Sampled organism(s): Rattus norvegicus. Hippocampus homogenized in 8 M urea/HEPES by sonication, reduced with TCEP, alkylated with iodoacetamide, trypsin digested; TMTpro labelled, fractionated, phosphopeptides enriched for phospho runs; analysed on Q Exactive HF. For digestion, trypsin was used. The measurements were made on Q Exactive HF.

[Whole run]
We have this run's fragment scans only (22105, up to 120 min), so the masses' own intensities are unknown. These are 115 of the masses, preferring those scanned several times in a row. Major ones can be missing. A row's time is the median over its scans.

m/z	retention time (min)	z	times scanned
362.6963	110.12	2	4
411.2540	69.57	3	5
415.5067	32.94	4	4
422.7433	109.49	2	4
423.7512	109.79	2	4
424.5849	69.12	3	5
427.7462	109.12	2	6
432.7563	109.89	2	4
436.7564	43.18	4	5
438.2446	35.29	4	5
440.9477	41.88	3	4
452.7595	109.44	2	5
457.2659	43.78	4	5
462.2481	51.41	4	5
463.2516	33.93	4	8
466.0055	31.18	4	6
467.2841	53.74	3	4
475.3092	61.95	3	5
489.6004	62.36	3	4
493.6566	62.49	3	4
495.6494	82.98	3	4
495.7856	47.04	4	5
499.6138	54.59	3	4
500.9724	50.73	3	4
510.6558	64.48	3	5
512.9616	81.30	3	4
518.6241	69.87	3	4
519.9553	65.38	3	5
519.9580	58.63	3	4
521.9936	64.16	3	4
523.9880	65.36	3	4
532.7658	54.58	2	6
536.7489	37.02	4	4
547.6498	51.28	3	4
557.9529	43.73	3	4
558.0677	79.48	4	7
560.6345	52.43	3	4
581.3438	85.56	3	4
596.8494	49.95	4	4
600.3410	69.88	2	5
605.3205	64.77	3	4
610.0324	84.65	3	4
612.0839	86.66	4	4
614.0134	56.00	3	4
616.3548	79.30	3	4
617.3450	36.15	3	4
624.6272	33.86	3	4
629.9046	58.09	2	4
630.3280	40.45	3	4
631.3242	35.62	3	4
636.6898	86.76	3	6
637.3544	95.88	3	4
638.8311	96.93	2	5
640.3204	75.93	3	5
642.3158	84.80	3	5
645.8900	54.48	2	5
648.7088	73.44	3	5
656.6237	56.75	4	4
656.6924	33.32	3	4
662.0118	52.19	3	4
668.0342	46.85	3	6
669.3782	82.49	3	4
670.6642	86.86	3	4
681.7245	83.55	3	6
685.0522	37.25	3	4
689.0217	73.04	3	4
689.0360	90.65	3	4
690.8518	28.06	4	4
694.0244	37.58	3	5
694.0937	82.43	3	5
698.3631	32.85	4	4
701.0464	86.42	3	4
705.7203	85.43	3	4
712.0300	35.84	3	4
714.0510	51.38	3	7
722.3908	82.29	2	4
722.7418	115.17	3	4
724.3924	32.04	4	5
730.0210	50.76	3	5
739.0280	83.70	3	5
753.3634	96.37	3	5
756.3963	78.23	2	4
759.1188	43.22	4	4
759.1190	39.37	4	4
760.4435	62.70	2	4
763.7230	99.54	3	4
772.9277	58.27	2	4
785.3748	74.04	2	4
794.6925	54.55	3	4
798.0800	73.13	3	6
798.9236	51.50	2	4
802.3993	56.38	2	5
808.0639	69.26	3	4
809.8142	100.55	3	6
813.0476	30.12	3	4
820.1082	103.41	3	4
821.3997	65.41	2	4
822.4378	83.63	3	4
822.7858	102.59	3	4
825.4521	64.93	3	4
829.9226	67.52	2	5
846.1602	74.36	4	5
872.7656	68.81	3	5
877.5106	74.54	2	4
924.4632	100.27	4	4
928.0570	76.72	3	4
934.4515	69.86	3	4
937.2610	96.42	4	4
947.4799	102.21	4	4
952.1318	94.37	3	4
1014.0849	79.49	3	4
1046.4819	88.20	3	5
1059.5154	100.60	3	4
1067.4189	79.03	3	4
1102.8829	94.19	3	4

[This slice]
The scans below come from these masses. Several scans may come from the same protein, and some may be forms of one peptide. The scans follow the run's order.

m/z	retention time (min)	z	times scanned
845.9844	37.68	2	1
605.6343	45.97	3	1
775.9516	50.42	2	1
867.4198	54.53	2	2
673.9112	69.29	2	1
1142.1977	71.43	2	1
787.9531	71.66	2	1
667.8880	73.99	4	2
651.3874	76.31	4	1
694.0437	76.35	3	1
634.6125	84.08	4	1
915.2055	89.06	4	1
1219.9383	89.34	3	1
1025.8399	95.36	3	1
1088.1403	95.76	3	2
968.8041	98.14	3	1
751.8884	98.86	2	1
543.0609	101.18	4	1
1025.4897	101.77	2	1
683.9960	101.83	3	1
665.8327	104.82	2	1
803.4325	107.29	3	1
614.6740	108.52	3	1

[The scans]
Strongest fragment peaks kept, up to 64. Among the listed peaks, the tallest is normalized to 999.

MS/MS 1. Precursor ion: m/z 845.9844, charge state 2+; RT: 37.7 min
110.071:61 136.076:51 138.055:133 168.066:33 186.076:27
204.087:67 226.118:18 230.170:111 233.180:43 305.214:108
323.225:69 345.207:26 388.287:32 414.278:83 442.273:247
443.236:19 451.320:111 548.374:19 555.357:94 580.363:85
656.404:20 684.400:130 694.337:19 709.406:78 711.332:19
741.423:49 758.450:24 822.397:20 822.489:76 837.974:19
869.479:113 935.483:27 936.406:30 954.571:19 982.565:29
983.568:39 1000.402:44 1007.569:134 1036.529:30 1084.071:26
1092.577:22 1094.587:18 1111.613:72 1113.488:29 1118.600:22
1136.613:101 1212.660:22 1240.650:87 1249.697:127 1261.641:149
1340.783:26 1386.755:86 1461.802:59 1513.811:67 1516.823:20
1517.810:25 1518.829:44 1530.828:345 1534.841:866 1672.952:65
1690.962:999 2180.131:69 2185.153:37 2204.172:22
Peptide call: (tmtpro)-HLEGQLEEK(tmtpro) (prob. 0.99)
Source protein: PTPRF interacting protein alpha 2 (Ppfia2, A0A8I6AM56)
Assigned peaks:
* 110.071 = imm H
* 305.214 = intact tag
* 414.278 = a1
* 442.273 = b1
* 451.320 = y1
* 555.357 = b2
* 580.363 = y2
* 656.404 = a3
* 684.400 = b3
* 709.406 = y3
* 741.423 = b4
* 822.489 = y4
* 869.479 = b5
* 954.571 = a6
* 982.565 = b6
* 1007.569 = y6
* 1094.587 = b7-NH3
* 1111.613 = b7
* 1118.600 = y7-H2O
* 1136.613 = y7
* 1212.660 = a8
* 1240.650 = b8
* 1249.697 = y8
* 1690.962 = precursor

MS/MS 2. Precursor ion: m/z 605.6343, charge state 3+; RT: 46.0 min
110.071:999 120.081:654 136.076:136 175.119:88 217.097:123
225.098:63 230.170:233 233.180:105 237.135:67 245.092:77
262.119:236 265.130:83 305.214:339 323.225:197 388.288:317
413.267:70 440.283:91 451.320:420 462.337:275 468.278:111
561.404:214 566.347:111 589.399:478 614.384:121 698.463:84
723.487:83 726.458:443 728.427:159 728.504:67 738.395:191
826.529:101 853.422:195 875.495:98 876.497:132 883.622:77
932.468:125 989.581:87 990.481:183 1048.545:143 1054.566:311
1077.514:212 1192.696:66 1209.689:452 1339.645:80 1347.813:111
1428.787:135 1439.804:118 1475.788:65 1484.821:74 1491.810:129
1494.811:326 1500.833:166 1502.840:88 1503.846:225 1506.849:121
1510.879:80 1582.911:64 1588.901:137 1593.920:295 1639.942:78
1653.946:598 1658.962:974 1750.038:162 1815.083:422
Peptide call: FNLTYVSHDGDDK(tmtpro) (prob. 0.98)
Source protein: Threonine--tRNA ligase 1, cytoplasmic (Tars1, Q5XHY5)
Assigned peaks:
* 110.071 = imm H
* 120.081 = imm F
* 136.076 = imm Y
* 245.092 = b2-NH3
* 262.119 = b2
* 305.214 = intact tag
* 451.320 = y1
* 566.347 = y2
* 853.422 = y5
* 990.481 = y6
* 1339.645 = y9

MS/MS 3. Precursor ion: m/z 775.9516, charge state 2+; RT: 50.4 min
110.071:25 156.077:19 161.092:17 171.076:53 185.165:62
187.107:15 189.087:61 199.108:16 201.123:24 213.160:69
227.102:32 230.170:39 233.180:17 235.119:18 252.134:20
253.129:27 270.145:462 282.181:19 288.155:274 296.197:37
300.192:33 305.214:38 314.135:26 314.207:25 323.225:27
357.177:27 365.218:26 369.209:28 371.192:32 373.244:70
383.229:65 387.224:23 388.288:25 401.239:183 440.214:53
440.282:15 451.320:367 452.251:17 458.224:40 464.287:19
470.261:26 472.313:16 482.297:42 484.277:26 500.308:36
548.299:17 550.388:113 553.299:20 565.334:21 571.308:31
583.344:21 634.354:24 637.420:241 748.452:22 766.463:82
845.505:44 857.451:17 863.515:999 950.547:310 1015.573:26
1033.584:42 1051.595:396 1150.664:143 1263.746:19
Peptide call: TSVIVTSPESVK(tmtpro) (prob. 0.99)
Source protein: Cytochrome P450, family 46, subfamily a, polypeptide 1 (Cyp46a1, A0ABK0LFA2)
Assigned peaks:
* 161.092 = a2
* 171.076 = b2-H2O
* 185.165 = internal-VI-CO
* 187.107 = internal-SV
* 189.087 = b2
* 199.108 = internal-PE-CO
* 201.123 = internal-VT
* 213.160 = internal-VI
* 227.102 = internal-PE
* 270.145 = b3-H2O
* 282.181 = internal-SVI-H2O
* 288.155 = b3
* 296.197 = internal-IVT-H2O
* 300.192 = internal-SVI
* 305.214 = intact tag
* 314.135 = internal-SPE
* 314.207 = internal-IVT
* 373.244 = a4
* 383.229 = b4-H2O
* 401.239 = b4
* 451.320 = y1
* 472.313 = a5
* 482.297 = b5-H2O
* 500.308 = b5
* 550.388 = y2
* 583.344 = b6-H2O
* 637.420 = y3
* 748.452 = y4-H2O
* 766.463 = y4
* 845.505 = y5-H2O
* 863.515 = y5
* 950.547 = y6
* 1033.584 = y7-H2O
* 1051.595 = y7
* 1150.664 = y8
* 1263.746 = y9

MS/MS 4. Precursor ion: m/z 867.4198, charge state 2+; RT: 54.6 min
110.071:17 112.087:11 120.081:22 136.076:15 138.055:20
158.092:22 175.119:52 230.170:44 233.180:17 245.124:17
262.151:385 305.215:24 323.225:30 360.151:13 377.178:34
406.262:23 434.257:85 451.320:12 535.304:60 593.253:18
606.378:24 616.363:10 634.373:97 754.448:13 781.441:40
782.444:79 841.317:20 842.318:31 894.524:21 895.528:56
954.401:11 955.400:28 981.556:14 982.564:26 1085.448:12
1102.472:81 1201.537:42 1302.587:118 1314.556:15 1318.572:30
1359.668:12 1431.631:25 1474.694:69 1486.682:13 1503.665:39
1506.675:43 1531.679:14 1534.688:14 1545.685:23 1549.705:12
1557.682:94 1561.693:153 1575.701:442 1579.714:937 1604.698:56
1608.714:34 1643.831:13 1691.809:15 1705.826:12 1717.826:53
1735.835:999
Peptide call: (tmtpro)-ETVFLSC(cam)SEDSR (prob. 0.99)
Source protein: Methylosome protein WDR77 (Wdr77, Q4QR85)
Assigned peaks:
* 112.087 = imm R-NH3
* 120.081 = imm F
* 158.092 = y1-NH3
* 175.119 = y1
* 245.124 = y2-NH3
* 262.151 = y2
* 305.215 = intact tag
* 360.151 = y3-NH3
* 377.178 = y3
* 406.262 = a1
* 434.257 = b1
* 535.304 = b2
* 593.253 = y5
* 606.378 = a3
* 616.363 = b3-H2O
* 634.373 = b3
* 781.441 = b4
* 894.524 = b5
* 981.556 = b6

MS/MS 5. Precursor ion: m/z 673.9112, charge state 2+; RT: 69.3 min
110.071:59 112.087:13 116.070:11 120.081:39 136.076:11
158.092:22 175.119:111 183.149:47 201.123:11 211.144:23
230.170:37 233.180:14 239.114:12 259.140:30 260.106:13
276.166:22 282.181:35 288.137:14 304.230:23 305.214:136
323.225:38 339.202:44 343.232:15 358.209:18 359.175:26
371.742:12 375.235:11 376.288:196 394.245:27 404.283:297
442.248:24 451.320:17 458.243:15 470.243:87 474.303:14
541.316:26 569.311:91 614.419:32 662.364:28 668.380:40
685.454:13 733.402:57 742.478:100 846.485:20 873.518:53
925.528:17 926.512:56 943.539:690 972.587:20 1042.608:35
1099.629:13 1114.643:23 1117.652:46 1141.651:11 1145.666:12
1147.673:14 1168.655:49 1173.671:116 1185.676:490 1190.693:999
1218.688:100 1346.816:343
Peptide call: (tmtpro)-VPIAGMVVTR (prob. 0.99)
Source protein: Rho guanine nucleotide exchange factor 6 (Arhgef6, Q5XXR3)
Assigned peaks:
* 112.087 = imm R-NH3
* 158.092 = y1-NH3
* 175.119 = y1
* 259.140 = y2-NH3
* 260.106 = internal-AGM
* 276.166 = y2
* 282.181 = internal-PIA
* 288.137 = internal-GMV
* 305.214 = intact tag
* 339.202 = internal-PIAG
* 358.209 = y3-NH3
* 359.175 = internal-AGMV
* 375.235 = y3
* 376.288 = a1
* 404.283 = b1
* 470.243 = internal-PIAGM
* 474.303 = y4
* 569.311 = internal-PIAGMV
* 614.419 = b3
* 662.364 = y6
* 685.454 = b4
* 733.402 = y7
* 742.478 = b5
* 846.485 = y8
* 873.518 = b6
* 925.528 = y9-H2O
* 926.512 = y9-NH3
* 943.539 = y9
* 972.587 = b7
* 1346.816 = precursor

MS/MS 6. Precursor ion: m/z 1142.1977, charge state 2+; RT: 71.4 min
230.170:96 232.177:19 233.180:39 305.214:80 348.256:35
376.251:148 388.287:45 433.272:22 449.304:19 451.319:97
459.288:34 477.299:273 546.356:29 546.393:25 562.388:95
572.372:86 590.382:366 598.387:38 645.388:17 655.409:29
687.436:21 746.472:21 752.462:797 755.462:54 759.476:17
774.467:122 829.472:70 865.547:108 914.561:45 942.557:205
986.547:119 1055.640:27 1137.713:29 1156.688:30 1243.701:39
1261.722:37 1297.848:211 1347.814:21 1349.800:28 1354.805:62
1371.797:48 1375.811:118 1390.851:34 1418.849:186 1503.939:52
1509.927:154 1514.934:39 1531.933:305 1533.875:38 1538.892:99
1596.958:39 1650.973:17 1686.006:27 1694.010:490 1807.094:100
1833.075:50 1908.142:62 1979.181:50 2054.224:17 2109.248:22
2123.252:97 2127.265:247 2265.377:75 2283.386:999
Peptide call: (tmtpro)-ATLPSPDK(tmtpro)LPGFK(tmtpro) (prob. 0.99)
Source protein: Ubiquitin-like modifier-activating enzyme 1 (Uba1, Q5U300)
Assigned peaks:
* 305.214 = intact tag
* 348.256 = a1
* 376.251 = b1
* 449.304 = a2
* 451.319 = y1
* 459.288 = b2-H2O
* 477.299 = b2
* 546.393 = internal-K(tmtpro)L
* 562.388 = a3
* 572.372 = b3-H2O
* 590.382 = b3
* 598.387 = y2
* 645.388 = internal-PDK(tmtpro)
* 655.409 = y3
* 687.436 = b4
* 746.472 = a5
* 752.462 = y4
* 755.462 = y8(2+)
* 774.467 = b5
* 829.472 = internal-PSPDK(tmtpro)
* 865.547 = y5
* 942.557 = internal-PSPDK(tmtpro)L
* 986.547 = b7
* 1297.848 = y6
* 1390.851 = a8
* 1418.849 = b8
* 1503.939 = a9
* 1509.927 = y8
* 1531.933 = b9
* 1596.958 = y9
* 1686.006 = b11
* 1694.010 = y10
* 1807.094 = y11
* 1833.075 = b12
* 1908.142 = y12
* 2283.386 = precursor

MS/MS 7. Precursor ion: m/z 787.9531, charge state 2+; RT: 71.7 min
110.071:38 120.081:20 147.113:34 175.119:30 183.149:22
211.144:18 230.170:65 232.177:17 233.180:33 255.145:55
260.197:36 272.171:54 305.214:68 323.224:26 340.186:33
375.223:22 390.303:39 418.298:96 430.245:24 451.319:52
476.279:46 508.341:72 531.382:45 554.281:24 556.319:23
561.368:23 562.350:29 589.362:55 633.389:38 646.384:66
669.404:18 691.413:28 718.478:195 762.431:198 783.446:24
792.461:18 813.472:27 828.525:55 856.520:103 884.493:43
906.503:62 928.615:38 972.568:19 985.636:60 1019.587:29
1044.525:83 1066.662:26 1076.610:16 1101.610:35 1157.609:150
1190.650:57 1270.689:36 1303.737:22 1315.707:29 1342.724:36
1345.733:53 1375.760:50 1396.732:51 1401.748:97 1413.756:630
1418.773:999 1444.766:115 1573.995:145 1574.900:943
Peptide call: (tmtpro)-LLC(cam)TNIGNIPR (prob. 0.99)
Source protein: ADAM metallopeptidase domain 22 (Adam22, A0A8I5Y6E8)
Assigned peaks:
* 175.119 = y1
* 255.145 = y2-NH3
* 272.171 = y2
* 305.214 = intact tag
* 390.303 = a1
* 418.298 = b1
* 531.382 = b2
* 556.319 = y5
* 669.404 = y6
* 691.413 = b3
* 783.446 = y7
* 792.461 = b4
* 884.493 = y8
* 906.503 = b5
* 1019.587 = b6
* 1044.525 = y9
* 1076.610 = b7
* 1157.609 = y10
* 1190.650 = b8
* 1303.737 = b9
* 1574.900 = precursor

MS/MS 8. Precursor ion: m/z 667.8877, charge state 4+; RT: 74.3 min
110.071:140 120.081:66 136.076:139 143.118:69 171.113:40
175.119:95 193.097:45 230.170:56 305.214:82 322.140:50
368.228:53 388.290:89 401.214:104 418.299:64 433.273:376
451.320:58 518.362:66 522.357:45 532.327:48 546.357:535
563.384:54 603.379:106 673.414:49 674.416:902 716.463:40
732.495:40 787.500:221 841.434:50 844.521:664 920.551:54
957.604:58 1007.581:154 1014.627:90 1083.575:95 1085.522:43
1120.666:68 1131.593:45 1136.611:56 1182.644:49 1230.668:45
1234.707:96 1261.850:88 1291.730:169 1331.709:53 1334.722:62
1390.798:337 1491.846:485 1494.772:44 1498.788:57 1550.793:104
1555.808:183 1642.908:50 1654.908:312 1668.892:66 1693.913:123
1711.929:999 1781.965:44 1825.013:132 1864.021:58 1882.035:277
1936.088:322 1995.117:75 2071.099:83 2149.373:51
Peptide call: (tmtpro)-GAIQLGIGYTVGNLSSK(tmtpro)PER (prob. 0.99)
Source protein: Phosphatidylinositol 4-phosphate 5-kinase type-1 gamma (Pip5k1c, Q5I6B8)
Assigned peaks:
* 136.076 = imm Y
* 143.118 = internal-LG-CO
* 171.113 = internal-LG
* 175.119 = y1
* 305.214 = intact tag
* 322.140 = internal-GYT
* 401.214 = y3
* 433.273 = b2
* 518.362 = a3
* 546.357 = b3
* 674.416 = b4
* 787.500 = b5
* 844.521 = b6
* 920.551 = y5
* 957.604 = b7
* 1007.581 = y6
* 1014.627 = b8
* 1120.666 = y7
* 1234.707 = y8
* 1291.730 = y9
* 1390.798 = y10
* 1491.846 = y11
* 1654.908 = y12
* 1693.913 = y13-H2O
* 1711.929 = y13
* 1825.013 = y14
* 1864.021 = y15-H2O
* 1882.035 = y15
* 1995.117 = y16

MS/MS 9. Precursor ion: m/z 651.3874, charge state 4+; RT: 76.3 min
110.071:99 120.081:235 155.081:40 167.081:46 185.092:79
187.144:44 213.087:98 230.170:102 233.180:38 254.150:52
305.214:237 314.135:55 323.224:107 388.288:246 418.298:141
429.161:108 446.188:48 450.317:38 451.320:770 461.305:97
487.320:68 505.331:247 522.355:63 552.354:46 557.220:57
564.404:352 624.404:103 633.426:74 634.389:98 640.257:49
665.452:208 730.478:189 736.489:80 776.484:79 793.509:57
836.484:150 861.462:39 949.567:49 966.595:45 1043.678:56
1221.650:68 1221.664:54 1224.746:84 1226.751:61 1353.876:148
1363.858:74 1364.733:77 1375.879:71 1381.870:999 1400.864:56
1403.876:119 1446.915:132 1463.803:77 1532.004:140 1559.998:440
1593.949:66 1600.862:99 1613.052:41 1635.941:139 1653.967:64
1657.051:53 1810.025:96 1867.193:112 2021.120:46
Peptide call: (tmtpro)-LSFPSIK(tmtpro)PDTDQTLK(tmtpro) (prob. 0.99)
Source protein: Double PHD fingers 2 (Dpf2, A0ABK0LDI8)
Assigned peaks:
* 120.081 = imm F
* 167.081 = internal-PS-H2O
* 185.092 = internal-PS
* 213.087 = internal-PD
* 305.214 = intact tag
* 314.135 = internal-PDT
* 418.298 = b1
* 429.161 = internal-PDTD
* 446.188 = internal-TDQT
* 451.320 = y1
* 487.320 = b2-H2O
* 505.331 = b2
* 557.220 = internal-PDTDQ
* 564.404 = y2
* 624.404 = a3
* 633.426 = internal-SIK(tmtpro)
* 634.389 = b3-H2O
* 665.452 = y3
* 730.478 = internal-PSIK(tmtpro)
* 776.484 = y4-NH3
* 793.509 = y4
* 836.484 = b5
* 949.567 = b6
* 1221.664 = y8
* 1353.876 = a7
* 1363.858 = b7-H2O
* 1381.870 = b7
* 1593.949 = b9
* 1653.967 = y9
* 1810.025 = b11
* 2021.120 = b13-H2O

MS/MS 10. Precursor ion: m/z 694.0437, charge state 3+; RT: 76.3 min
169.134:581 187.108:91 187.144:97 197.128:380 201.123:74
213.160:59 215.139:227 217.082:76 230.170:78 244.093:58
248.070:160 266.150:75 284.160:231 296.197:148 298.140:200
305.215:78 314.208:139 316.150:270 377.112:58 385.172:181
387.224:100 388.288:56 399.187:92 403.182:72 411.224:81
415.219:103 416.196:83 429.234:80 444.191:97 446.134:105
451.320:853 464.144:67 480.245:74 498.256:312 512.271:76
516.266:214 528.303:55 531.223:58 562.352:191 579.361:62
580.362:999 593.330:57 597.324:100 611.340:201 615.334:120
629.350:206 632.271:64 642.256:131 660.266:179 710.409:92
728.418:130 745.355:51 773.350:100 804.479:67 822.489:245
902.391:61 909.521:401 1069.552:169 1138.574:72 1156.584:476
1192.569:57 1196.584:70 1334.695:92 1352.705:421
Peptide call: LSDVTLVPVSC(cam)SELEK(tmtpro) (prob. 0.99)
Source protein: Putative hydrolase DDAH2 (Ddah2, Q6MG60)
Assigned peaks:
* 169.134 = internal-VP-CO
* 187.108 = internal-VS
* 187.144 = internal-TL-CO
* 197.128 = internal-VP
* 201.123 = b2
* 213.160 = internal-LV
* 215.139 = internal-TL
* 217.082 = internal-SE
* 248.070 = internal-SC(cam)
* 266.150 = internal-PVS-H2O
* 284.160 = internal-PVS
* 296.197 = internal-VPV
* 298.140 = b3-H2O
* 305.215 = intact tag
* 314.208 = internal-VTL
* 316.150 = b3
* 377.112 = internal-C(cam)SE
* 387.224 = a4
* 403.182 = internal-SDVT
* 415.219 = b4
* 429.234 = internal-DVTL
* 444.191 = internal-PVSC(cam)
* 451.320 = y1
* 464.144 = internal-SC(cam)SE
* 498.256 = b5-H2O
* 516.266 = b5
* 531.223 = internal-PVSC(cam)S
* 562.352 = y2-H2O
* 580.362 = y2
* 611.340 = b6-H2O
* 629.350 = b6
* 660.266 = internal-PVSC(cam)SE
* 710.409 = b7-H2O
* 728.418 = b7
* 804.479 = y4-H2O
* 822.489 = y4
* 909.521 = y5
* 1069.552 = y6
* 1138.574 = y7-H2O
* 1156.584 = y7
* 1334.695 = y9-H2O
* 1352.705 = y9

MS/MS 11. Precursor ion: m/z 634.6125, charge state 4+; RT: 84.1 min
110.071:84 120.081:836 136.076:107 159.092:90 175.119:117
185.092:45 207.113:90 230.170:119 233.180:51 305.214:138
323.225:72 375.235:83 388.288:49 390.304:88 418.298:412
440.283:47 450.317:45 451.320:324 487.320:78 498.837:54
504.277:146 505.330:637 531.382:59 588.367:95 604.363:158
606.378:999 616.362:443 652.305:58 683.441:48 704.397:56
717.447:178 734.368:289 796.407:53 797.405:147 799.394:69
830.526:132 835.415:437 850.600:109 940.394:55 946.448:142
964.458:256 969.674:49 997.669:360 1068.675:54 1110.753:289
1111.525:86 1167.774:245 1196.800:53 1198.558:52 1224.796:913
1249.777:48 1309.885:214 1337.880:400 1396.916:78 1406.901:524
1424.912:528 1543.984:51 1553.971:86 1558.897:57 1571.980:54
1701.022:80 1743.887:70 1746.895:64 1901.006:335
Peptide call: (tmtpro)-K(tmtpro)LFIGGLSFETTEESLR (prob. 0.98)
Source protein: Heterogeneous nuclear ribonucleoproteins A2/B1 (Hnrnpa2b1, A7VJC2)
Assigned peaks:
* 120.081 = imm F
* 175.119 = y1
* 305.214 = intact tag
* 375.235 = y3
* 504.277 = y4
* 734.368 = y6
* 835.415 = y7
* 850.600 = b2
* 946.448 = y8-H2O
* 964.458 = y8
* 969.674 = a3
* 997.669 = b3
* 1110.753 = b4
* 1111.525 = y9
* 1167.774 = b5
* 1196.800 = a6
* 1198.558 = y10
* 1224.796 = b6
* 1309.885 = a7
* 1337.880 = b7
* 1396.916 = a8
* 1406.901 = b8-H2O
* 1424.912 = b8
* 1543.984 = a9
* 1553.971 = b9-H2O
* 1571.980 = b9
* 1701.022 = b10

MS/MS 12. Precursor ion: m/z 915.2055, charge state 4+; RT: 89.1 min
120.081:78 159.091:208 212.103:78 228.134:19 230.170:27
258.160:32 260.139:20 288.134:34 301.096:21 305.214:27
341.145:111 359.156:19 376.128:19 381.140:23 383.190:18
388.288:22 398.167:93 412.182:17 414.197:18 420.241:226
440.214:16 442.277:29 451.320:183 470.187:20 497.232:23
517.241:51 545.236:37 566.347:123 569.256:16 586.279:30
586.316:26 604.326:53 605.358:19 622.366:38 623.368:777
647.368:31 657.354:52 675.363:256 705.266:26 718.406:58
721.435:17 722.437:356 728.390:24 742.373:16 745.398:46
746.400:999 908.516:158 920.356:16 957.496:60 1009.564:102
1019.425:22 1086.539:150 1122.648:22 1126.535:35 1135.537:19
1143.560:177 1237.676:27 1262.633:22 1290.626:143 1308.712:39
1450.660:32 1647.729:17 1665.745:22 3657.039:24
Peptide call: (tmtpro)-DPSAAPNEGFC(cam)SAGVQTEAGVADLTWVGDK(tmtpro) (prob. 0.99)
Source protein: Methylosome protein WDR77 (Wdr77, Q4QR85)
Assigned peaks:
* 120.081 = imm F
* 159.091 = imm W
* 212.103 = internal-PN
* 228.134 = internal-VQ
* 260.139 = internal-TW-CO
* 288.134 = internal-TW
* 305.214 = intact tag
* 341.145 = internal-PNE
* 359.156 = internal-QTE
* 376.128 = internal-C(cam)SAG
* 398.167 = internal-PNEG
* 412.182 = internal-APNE
* 420.241 = b1
* 451.320 = y1
* 545.236 = internal-PNEGF
* 566.347 = y2
* 586.316 = b3-H2O
* 604.326 = b3
* 605.358 = y3-H2O
* 623.368 = y3
* 647.368 = a4
* 657.354 = b4-H2O
* 675.363 = b4
* 705.266 = internal-PNEGFC(cam)
* 718.406 = a5
* 722.437 = y4
* 728.390 = b5-H2O
* 746.400 = b5
* 908.516 = y5
* 957.496 = b7
* 1009.564 = y6
* 1086.539 = b8
* 1122.648 = y7
* 1126.535 = b9-NH3
* 1143.560 = b9
* 1237.676 = y8
* 1262.633 = a10
* 1290.626 = b10
* 1308.712 = y9
* 1450.660 = b11
* 1647.729 = b14-H2O
* 1665.745 = b14

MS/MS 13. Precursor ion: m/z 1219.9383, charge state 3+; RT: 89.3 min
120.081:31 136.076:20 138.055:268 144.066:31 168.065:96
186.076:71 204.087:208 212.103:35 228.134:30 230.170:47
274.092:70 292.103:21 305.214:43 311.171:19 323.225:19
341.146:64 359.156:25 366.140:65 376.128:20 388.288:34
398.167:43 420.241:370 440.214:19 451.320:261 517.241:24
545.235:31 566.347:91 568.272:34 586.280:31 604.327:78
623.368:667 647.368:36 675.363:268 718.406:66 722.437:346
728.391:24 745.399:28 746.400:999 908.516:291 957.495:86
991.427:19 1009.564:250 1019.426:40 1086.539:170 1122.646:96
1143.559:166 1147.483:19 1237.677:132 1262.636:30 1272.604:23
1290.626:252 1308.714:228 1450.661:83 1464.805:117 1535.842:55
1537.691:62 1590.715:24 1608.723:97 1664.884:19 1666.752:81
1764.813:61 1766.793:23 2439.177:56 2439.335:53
Same neutral mass as scan 12, at another charge and at about the same time. Shared peaks include that scan's y2, y3, y4, y5, y6, y7, y8 and y9.
Peptide call: (tmtpro)-DPSAAPNEGFC(cam)SAGVQTEAGVADLTWVGDK(tmtpro) (prob. 0.99)
Source protein: Methylosome protein WDR77 (Wdr77, Q4QR85)
Assigned peaks:
* 120.081 = imm F
* 212.103 = internal-PN
* 228.134 = internal-VQ
* 305.214 = intact tag
* 341.146 = internal-PNE
* 359.156 = internal-QTE
* 376.128 = internal-C(cam)SAG
* 398.167 = internal-PNEG
* 420.241 = b1
* 451.320 = y1
* 545.235 = internal-PNEGF
* 566.347 = y2
* 604.327 = b3
* 623.368 = y3
* 647.368 = a4
* 675.363 = b4
* 718.406 = a5
* 722.437 = y4
* 728.391 = b5-H2O
* 746.400 = b5
* 908.516 = y5
* 957.495 = b7
* 1009.564 = y6
* 1086.539 = b8
* 1122.646 = y7
* 1143.559 = b9
* 1237.677 = y8
* 1262.636 = a10
* 1290.626 = b10
* 1308.714 = y9
* 1450.661 = b11
* 1464.805 = y11
* 1535.842 = y12
* 1537.691 = b12
* 1590.715 = b13-H2O
* 1608.723 = b13
* 1664.884 = y13
* 1764.813 = b15

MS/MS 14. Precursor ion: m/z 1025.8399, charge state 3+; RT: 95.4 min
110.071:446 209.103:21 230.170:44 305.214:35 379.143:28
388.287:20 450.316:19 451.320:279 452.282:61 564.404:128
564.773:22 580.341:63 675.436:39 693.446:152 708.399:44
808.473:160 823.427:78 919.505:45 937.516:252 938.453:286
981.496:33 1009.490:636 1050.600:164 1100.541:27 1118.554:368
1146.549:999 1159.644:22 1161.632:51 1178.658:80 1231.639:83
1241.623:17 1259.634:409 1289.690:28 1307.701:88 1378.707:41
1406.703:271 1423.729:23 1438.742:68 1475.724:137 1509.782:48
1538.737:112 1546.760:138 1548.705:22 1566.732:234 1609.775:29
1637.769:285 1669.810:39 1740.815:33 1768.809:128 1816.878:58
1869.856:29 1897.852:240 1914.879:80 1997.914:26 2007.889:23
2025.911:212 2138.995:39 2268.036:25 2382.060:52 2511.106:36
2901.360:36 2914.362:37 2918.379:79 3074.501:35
Peptide call: (tmtpro)-FQQDDAHIFC(cam)AMEQIEDEIK(tmtpro) (prob. 0.99)
Source protein: Threonine--tRNA ligase 1, cytoplasmic (Tars1, Q5XHY5)
Assigned peaks:
* 110.071 = imm H
* 209.103 = internal-AH
* 305.214 = intact tag
* 379.143 = internal-FC(cam)A
* 451.320 = y1
* 452.282 = b1
* 564.404 = y2
* 564.773 = b7-H2O(2+)
* 580.341 = b2
* 675.436 = y3-H2O
* 693.446 = y3
* 708.399 = b3
* 808.473 = y4
* 823.427 = b4
* 919.505 = y5-H2O
* 937.516 = y5
* 938.453 = b5
* 981.496 = a6
* 1009.490 = b6
* 1050.600 = y6
* 1118.554 = a7
* 1146.549 = b7
* 1161.632 = y7-NH3
* 1178.658 = y7
* 1231.639 = a8
* 1241.623 = b8-H2O
* 1259.634 = b8
* 1289.690 = y8-H2O
* 1307.701 = y8
* 1378.707 = a9
* 1406.703 = b9
* 1438.742 = y9
* 1509.782 = y10
* 1538.737 = a10
* 1566.732 = b10
* 1609.775 = a11
* 1637.769 = b11
* 1669.810 = y11
* 1740.815 = a12
* 1768.809 = b12
* 1816.878 = y12
* 1869.856 = a13
* 1897.852 = b13
* 1997.914 = a14
* 2007.889 = b14-H2O
* 2025.911 = b14
* 2138.995 = b15
* 2268.036 = b16

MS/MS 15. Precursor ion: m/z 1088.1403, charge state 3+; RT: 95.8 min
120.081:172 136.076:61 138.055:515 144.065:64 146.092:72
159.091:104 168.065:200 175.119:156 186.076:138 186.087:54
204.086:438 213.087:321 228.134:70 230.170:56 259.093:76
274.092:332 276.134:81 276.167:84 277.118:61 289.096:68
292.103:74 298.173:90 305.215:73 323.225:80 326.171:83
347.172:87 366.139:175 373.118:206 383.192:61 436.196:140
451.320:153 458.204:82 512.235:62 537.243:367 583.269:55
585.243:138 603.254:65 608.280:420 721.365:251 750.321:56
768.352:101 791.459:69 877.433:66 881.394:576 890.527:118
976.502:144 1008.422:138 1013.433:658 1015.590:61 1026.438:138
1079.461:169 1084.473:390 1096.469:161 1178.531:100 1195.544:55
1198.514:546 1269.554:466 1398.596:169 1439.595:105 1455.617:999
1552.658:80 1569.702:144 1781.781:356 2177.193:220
Peptide call: QFASWFEEAVQC(cam)PDIGEANAMC(cam)LATC(cam)TR (prob. 0.90)
Source protein: Pyridoxine-5'-phosphate oxidase (Pnpo, O88794)
Assigned peaks:
* 120.081 = imm F
* 159.091 = imm W
* 175.119 = y1
* 276.134 = b2
* 276.167 = y2
* 326.171 = internal-PDI
* 347.172 = b3
* 373.118 = internal-C(cam)PD
* 383.192 = internal-PDIG
* 436.196 = y3
* 512.235 = internal-PDIGE
* 537.243 = y4
* 583.269 = internal-PDIGEA
* 603.254 = b5-NH3
* 608.280 = y5
* 721.365 = y6
* 750.321 = b6-NH3
* 881.394 = y7
* 1096.469 = b9
* 1195.544 = b10

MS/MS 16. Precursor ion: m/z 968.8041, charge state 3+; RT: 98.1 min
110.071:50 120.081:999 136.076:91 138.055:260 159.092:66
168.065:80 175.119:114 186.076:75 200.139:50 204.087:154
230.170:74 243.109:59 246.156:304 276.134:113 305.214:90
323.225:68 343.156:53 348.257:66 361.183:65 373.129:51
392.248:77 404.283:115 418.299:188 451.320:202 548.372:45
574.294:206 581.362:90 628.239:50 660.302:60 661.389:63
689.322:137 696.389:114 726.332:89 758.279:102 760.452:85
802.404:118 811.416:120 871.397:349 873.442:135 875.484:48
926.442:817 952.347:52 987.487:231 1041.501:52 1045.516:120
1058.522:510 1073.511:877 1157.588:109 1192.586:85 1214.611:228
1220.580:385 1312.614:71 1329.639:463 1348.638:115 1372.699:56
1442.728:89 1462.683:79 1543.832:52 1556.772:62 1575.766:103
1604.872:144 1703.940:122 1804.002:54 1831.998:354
Peptide call: (tmtpro)-IYDDDFFQNLDGVANALDNVDAR (prob. 0.99)
Source protein: Ubiquitin-like modifier-activating enzyme 1 (Uba1, Q5U300)
Assigned peaks:
* 120.081 = imm F
* 136.076 = imm Y
* 175.119 = y1
* 243.109 = internal-QN
* 246.156 = y2
* 276.134 = internal-FQ
* 305.214 = intact tag
* 361.183 = y3
* 418.299 = b1
* 574.294 = y5
* 581.362 = b2
* 689.322 = y6
* 696.389 = b3
* 802.404 = y7
* 811.416 = b4
* 873.442 = y8
* 926.442 = b5
* 987.487 = y9
* 1041.501 = y10-NH3
* 1045.516 = a6
* 1058.522 = y10
* 1073.511 = b6
* 1157.588 = y11
* 1192.586 = a7
* 1214.611 = y12
* 1220.580 = b7
* 1312.614 = y13-NH3
* 1329.639 = y13
* 1348.638 = b8
* 1442.728 = y14
* 1462.683 = b9
* 1556.772 = y15
* 1575.766 = b10

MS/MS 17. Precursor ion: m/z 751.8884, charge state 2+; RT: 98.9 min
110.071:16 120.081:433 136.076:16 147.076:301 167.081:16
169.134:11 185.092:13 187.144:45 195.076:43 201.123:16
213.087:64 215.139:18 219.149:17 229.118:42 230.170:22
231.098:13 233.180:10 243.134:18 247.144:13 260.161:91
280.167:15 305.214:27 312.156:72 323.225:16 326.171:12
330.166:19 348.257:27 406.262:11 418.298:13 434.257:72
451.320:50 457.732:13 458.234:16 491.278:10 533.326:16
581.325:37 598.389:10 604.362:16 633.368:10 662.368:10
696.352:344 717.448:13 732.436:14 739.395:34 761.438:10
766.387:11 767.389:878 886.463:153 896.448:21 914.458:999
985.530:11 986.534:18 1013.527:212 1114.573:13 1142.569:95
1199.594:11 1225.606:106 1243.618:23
Peptide call: (tmtpro)-EFDAFVETLQ (prob. 0.99)
Source protein: Autophagy-related protein 13 (Atg13, A0A8I5Y5V4)
Assigned peaks:
* 120.081 = imm F
* 147.076 = y1
* 187.144 = internal-TL-CO
* 201.123 = internal-VE-CO
* 213.087 = internal-ET-H2O
* 215.139 = internal-TL
* 219.149 = internal-FV-CO
* 229.118 = internal-VE
* 231.098 = internal-ET
* 243.134 = y2-NH3
* 247.144 = internal-FV
* 260.161 = y2
* 305.214 = intact tag
* 312.156 = internal-VET-H2O
* 330.166 = internal-VET
* 406.262 = a1
* 434.257 = b1
* 581.325 = b2
* 696.352 = b3
* 739.395 = a4
* 767.389 = b4
* 886.463 = a5
* 896.448 = b5-H2O
* 914.458 = b5
* 985.530 = a6
* 1013.527 = b6
* 1114.573 = a7
* 1142.569 = b7
* 1225.606 = b8-H2O
* 1243.618 = b8

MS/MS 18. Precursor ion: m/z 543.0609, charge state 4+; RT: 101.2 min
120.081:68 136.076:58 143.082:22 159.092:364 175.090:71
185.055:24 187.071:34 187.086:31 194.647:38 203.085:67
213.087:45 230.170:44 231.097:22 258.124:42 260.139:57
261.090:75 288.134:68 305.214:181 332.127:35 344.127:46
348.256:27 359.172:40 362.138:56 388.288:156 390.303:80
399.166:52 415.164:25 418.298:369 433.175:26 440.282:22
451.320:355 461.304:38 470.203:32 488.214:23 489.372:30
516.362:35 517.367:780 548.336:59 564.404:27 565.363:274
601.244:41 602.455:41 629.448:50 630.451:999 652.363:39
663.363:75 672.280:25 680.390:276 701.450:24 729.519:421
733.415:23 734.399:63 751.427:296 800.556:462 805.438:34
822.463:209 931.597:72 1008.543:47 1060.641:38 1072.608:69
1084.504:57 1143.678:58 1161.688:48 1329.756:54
Peptide call: (tmtpro)-IVLVAMETWAADNK(tmtpro) (prob. 0.99)
Source protein: ADAM metallopeptidase domain 22 (Adam22, A0A8I5Y6E8)
Assigned peaks:
* 143.082 = internal-AA
* 159.092 = imm W
* 175.090 = internal-AM-CO
* 187.071 = internal-AD
* 203.085 = internal-AM
* 213.087 = internal-ET-H2O
* 231.097 = internal-ET
* 258.124 = internal-WA
* 260.139 = internal-TW-CO
* 261.090 = internal-ME
* 288.134 = internal-TW
* 305.214 = intact tag
* 332.127 = internal-AME
* 344.127 = internal-MET-H2O
* 359.172 = internal-TWA
* 362.138 = internal-MET
* 390.303 = a1
* 418.298 = b1
* 433.175 = internal-AMET
* 451.320 = y1
* 488.214 = internal-ETWA
* 489.372 = a2
* 517.367 = b2
* 548.336 = y2-NH3
* 565.363 = y2
* 602.455 = a3
* 630.451 = b3
* 663.363 = y3-NH3
* 680.390 = y3
* 729.519 = b4
* 733.415 = y4-H2O
* 734.399 = y4-NH3
* 751.427 = y4
* 800.556 = b5
* 805.438 = y5-NH3
* 822.463 = y5
* 931.597 = b6
* 1008.543 = y6
* 1060.641 = b7
* 1143.678 = b8-H2O
* 1161.688 = b8
* 1329.756 = b9-H2O

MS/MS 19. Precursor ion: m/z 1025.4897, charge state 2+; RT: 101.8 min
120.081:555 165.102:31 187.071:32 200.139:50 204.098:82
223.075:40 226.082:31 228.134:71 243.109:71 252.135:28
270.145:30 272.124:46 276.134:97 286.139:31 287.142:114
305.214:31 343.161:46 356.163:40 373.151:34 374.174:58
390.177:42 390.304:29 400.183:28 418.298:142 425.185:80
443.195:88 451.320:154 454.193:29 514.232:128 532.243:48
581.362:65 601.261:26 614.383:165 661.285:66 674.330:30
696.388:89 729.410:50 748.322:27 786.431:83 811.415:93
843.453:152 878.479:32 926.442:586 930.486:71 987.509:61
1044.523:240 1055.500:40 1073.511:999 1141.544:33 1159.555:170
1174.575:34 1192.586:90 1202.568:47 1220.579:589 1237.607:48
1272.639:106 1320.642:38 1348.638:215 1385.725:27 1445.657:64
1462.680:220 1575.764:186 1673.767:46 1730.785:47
Against scan 16, the neutral mass is about 854.43 Da lighter. Shared peaks include scan 16's b3, b4, b5, b6, b7, b8, b9 and b10. Moved by the same mass: that scan's y10 to 204.098 (y2 here).
Peptide call: (tmtpro)-IYDDDFFQNLDGVAN (prob. 0.99)
Source protein: Ubiquitin-like modifier-activating enzyme 1 (Uba1, Q5U300)
Assigned peaks:
* 120.081 = imm F
* 187.071 = y2-NH3
* 200.139 = internal-NL-CO
* 204.098 = y2
* 228.134 = internal-NL
* 243.109 = internal-QN
* 272.124 = internal-DGV
* 276.134 = internal-FQ
* 286.139 = y3-NH3
* 305.214 = intact tag
* 343.161 = y4-NH3
* 390.177 = internal-FQN
* 390.304 = a1
* 400.183 = internal-NLDG
* 418.298 = b1
* 581.362 = b2
* 696.388 = b3
* 811.415 = b4
* 926.442 = b5
* 1055.500 = b6-H2O
* 1073.511 = b6
* 1192.586 = a7
* 1202.568 = b7-H2O
* 1220.579 = b7
* 1320.642 = a8
* 1348.638 = b8
* 1445.657 = b9-NH3
* 1462.680 = b9
* 1575.764 = b10
* 1673.767 = b11-NH3
* 1730.785 = b12-NH3

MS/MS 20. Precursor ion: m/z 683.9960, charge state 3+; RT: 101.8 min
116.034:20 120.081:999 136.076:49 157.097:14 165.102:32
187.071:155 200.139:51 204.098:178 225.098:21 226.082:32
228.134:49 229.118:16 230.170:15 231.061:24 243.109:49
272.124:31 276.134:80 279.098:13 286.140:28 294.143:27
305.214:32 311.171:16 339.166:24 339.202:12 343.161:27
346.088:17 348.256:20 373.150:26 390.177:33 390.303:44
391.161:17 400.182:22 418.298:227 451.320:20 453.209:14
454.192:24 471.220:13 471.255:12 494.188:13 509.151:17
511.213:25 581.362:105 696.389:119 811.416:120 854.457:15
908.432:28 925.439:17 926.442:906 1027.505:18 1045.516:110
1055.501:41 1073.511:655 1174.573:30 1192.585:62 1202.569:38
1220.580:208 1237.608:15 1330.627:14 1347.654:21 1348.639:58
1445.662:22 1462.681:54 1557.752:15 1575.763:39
Same neutral mass as scan 19, at another charge and at about the same time. Recurring here: scan 19's b4, b5, b6, b7, b8, b9, b10 and y2.
Peptide call: (tmtpro)-IYDDDFFQNLDGVAN (prob. 0.99)
Source protein: Ubiquitin-like modifier-activating enzyme 1 (Uba1, Q5U300)
Assigned peaks:
* 116.034 = y1-NH3
* 120.081 = imm F
* 136.076 = imm Y
* 157.097 = internal-GV
* 187.071 = y2-NH3
* 200.139 = internal-NL-CO
* 204.098 = y2
* 228.134 = internal-NL
* 229.118 = internal-LD
* 231.061 = internal-DD
* 243.109 = internal-QN
* 272.124 = internal-DGV
* 276.134 = internal-FQ
* 279.098 = internal-YD
* 286.140 = y3-NH3
* 305.214 = intact tag
* 343.161 = y4-NH3
* 346.088 = internal-DDD
* 390.177 = internal-FQN
* 390.303 = a1
* 400.182 = internal-NLDG
* 418.298 = b1
* 471.220 = internal-QNLD
* 509.151 = internal-YDDD
* 581.362 = b2
* 696.389 = b3
* 811.416 = b4
* 908.432 = b5-H2O
* 926.442 = b5
* 1045.516 = a6
* 1055.501 = b6-H2O
* 1073.511 = b6
* 1192.585 = a7
* 1202.569 = b7-H2O
* 1220.580 = b7
* 1330.627 = b8-H2O
* 1348.639 = b8
* 1445.662 = b9-NH3
* 1462.681 = b9
* 1557.752 = b10-H2O
* 1575.763 = b10

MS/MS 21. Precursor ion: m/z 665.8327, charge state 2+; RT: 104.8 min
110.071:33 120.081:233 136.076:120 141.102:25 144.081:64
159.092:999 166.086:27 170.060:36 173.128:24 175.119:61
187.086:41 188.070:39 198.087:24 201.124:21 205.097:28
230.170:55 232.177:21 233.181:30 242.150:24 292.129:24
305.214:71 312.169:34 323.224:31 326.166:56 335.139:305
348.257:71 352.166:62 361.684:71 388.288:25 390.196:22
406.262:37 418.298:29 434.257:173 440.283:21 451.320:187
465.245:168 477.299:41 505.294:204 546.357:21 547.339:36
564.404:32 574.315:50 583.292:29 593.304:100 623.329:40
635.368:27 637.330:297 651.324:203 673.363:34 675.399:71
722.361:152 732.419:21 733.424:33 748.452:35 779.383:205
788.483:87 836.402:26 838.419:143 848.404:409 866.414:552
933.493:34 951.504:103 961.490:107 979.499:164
Peptide call: (tmtpro)-C(cam)WAGSLWF (prob. 0.99)
Source protein: Methylosome protein WDR77 (Wdr77, Q4QR85)
Assigned peaks:
* 120.081 = imm F
* 159.092 = imm W
* 166.086 = y1
* 173.128 = internal-SL-CO
* 201.124 = internal-SL
* 305.214 = intact tag
* 352.166 = y2
* 465.245 = b1
* 623.329 = a2
* 651.324 = b2
* 722.361 = b3
* 779.383 = b4
* 838.419 = a5
* 848.404 = b5-H2O
* 866.414 = b5
* 951.504 = a6
* 961.490 = b6-H2O
* 979.499 = b6

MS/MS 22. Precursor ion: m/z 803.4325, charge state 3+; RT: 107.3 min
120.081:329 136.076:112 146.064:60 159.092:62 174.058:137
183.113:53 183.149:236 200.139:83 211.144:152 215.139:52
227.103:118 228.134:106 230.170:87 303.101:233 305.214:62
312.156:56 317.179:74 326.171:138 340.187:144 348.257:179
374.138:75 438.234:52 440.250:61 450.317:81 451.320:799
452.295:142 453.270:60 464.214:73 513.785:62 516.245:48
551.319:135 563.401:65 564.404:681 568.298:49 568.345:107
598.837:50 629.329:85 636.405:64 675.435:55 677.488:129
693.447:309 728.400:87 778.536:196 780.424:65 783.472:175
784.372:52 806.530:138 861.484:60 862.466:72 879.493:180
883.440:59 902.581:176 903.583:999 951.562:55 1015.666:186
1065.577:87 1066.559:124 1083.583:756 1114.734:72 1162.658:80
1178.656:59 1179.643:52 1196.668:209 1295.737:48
Peptide call: (ac)-MEAPEVLESEVSSSITLLK(tmtpro) (prob. 0.90)
Source protein: Similar to CG11030-PA (Predicted) (Ngdn, A6KGY5)
Assigned peaks:
* 146.064 = a1
* 174.058 = b1
* 303.101 = b2
* 305.214 = intact tag
* 326.171 = internal-PEV
* 374.138 = b3
* 451.320 = y1
* 564.404 = y2
* 568.298 = internal-PEVLE
* 568.345 = y8-NH3(2+)
* 677.488 = y3
* 778.536 = y4

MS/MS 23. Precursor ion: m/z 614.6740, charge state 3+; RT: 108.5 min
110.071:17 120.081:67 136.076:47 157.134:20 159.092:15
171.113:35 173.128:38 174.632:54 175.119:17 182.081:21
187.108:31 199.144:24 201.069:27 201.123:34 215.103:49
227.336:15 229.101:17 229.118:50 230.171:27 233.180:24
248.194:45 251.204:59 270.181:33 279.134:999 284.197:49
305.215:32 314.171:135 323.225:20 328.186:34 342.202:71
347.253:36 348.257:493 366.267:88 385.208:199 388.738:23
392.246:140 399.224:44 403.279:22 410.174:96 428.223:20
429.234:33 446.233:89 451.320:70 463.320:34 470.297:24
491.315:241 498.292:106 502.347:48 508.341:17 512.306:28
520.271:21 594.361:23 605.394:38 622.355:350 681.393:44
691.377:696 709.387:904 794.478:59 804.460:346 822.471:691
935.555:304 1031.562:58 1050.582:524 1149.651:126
Peptide call: (tmtpro)-SVMSIIDVVAIMPY (prob. 0.99)
Source protein: A-type voltage-gated potassium channel KCND3 (Kcnd3, Q62897)
Assigned peaks:
* 136.076 = imm Y
* 171.113 = internal-VA
* 173.128 = internal-SI-CO
* 182.081 = y1
* 187.108 = internal-DV-CO
* 199.144 = internal-VV
* 201.123 = internal-SI
* 215.103 = internal-DV
* 229.101 = internal-MP
* 229.118 = internal-ID
* 270.181 = internal-VVA
* 279.134 = y2
* 284.197 = internal-VAI
* 305.215 = intact tag
* 314.171 = internal-DVV
* 328.186 = internal-IDV
* 342.202 = internal-IID
* 385.208 = internal-DVVA
* 392.246 = b1
* 410.174 = y3
* 429.234 = internal-SIID
* 463.320 = a2
* 491.315 = b2
* 594.361 = a3
* 622.355 = b3
* 681.393 = a4
* 691.377 = b4-H2O
* 709.387 = b4
* 794.478 = a5
* 804.460 = b5-H2O
* 822.471 = b5
* 935.555 = b6
* 1050.582 = b7
* 1149.651 = b8

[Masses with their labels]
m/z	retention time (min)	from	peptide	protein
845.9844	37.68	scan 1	(tmtpro)-HLEGQLEEK(tmtpro)	Ppfia2
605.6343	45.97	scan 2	FNLTYVSHDGDDK(tmtpro)	Tars1
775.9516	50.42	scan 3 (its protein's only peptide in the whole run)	TSVIVTSPESVK(tmtpro)	Cyp46a1 (rests on one peptide)
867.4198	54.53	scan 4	(tmtpro)-ETVFLSC(cam)SEDSR	Wdr77
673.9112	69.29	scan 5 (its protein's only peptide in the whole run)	(tmtpro)-VPIAGMVVTR	Arhgef6 (rests on one peptide)
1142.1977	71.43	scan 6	(tmtpro)-ATLPSPDK(tmtpro)LPGFK(tmtpro)	Uba1
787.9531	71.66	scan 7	(tmtpro)-LLC(cam)TNIGNIPR	Adam22
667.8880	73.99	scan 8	(tmtpro)-GAIQLGIGYTVGNLSSK(tmtpro)PER	Pip5k1c
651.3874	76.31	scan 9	(tmtpro)-LSFPSIK(tmtpro)PDTDQTLK(tmtpro)	Dpf2
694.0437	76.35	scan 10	LSDVTLVPVSC(cam)SELEK(tmtpro)	Ddah2
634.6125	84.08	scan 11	(tmtpro)-K(tmtpro)LFIGGLSFETTEESLR	Hnrnpa2b1
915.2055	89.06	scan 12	(tmtpro)-DPSAAPNEGFC(cam)SAGVQTEAGVADLTWVGDK(tmtpro)	Wdr77
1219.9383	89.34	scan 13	(tmtpro)-DPSAAPNEGFC(cam)SAGVQTEAGVADLTWVGDK(tmtpro)	Wdr77
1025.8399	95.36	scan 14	(tmtpro)-FQQDDAHIFC(cam)AMEQIEDEIK(tmtpro)	Tars1
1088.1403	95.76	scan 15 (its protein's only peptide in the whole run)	QFASWFEEAVQC(cam)PDIGEANAMC(cam)LATC(cam)TR	Pnpo (rests on one peptide)
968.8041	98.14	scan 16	(tmtpro)-IYDDDFFQNLDGVANALDNVDAR	Uba1
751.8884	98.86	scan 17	(tmtpro)-EFDAFVETLQ	Atg13
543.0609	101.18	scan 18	(tmtpro)-IVLVAMETWAADNK(tmtpro)	Adam22
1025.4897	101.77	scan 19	(tmtpro)-IYDDDFFQNLDGVAN	Uba1
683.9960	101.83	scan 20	(tmtpro)-IYDDDFFQNLDGVAN	Uba1
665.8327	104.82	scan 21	(tmtpro)-C(cam)WAGSLWF	Wdr77
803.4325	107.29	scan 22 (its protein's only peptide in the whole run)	(ac)-MEAPEVLESEVSSSITLLK(tmtpro)	Ngdn (rests on one peptide)
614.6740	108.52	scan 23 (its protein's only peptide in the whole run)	(tmtpro)-SVMSIIDVVAIMPY	Kcnd3 (rests on one peptide)

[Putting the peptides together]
- Scans 2 and 14: 2 peptides of Threonine--tRNA ligase 1, cytoplasmic (Tars1, Q5XHY5). These scans cover residues 430-449 and 543-555 of its 695 residues.
- Scans 4, 12, 13 and 21: 3 peptides of Methylosome protein WDR77 (Wdr77, Q4QR85). These scans cover residues 53-60, 63-92 and 180-191 of its 342 residues.
- Scans 6, 16, 19 and 20: 3 peptides of Ubiquitin-like modifier-activating enzyme 1 (Uba1, Q5U300). These scans cover residues 559-581 and 831-843 of its 1058 residues.
- Scans 7 and 18: 2 peptides of ADAM metallopeptidase domain 22 (Adam22, A0A8I5Y6E8). These scans cover residues 282-295 and 600-610 of its 967 residues.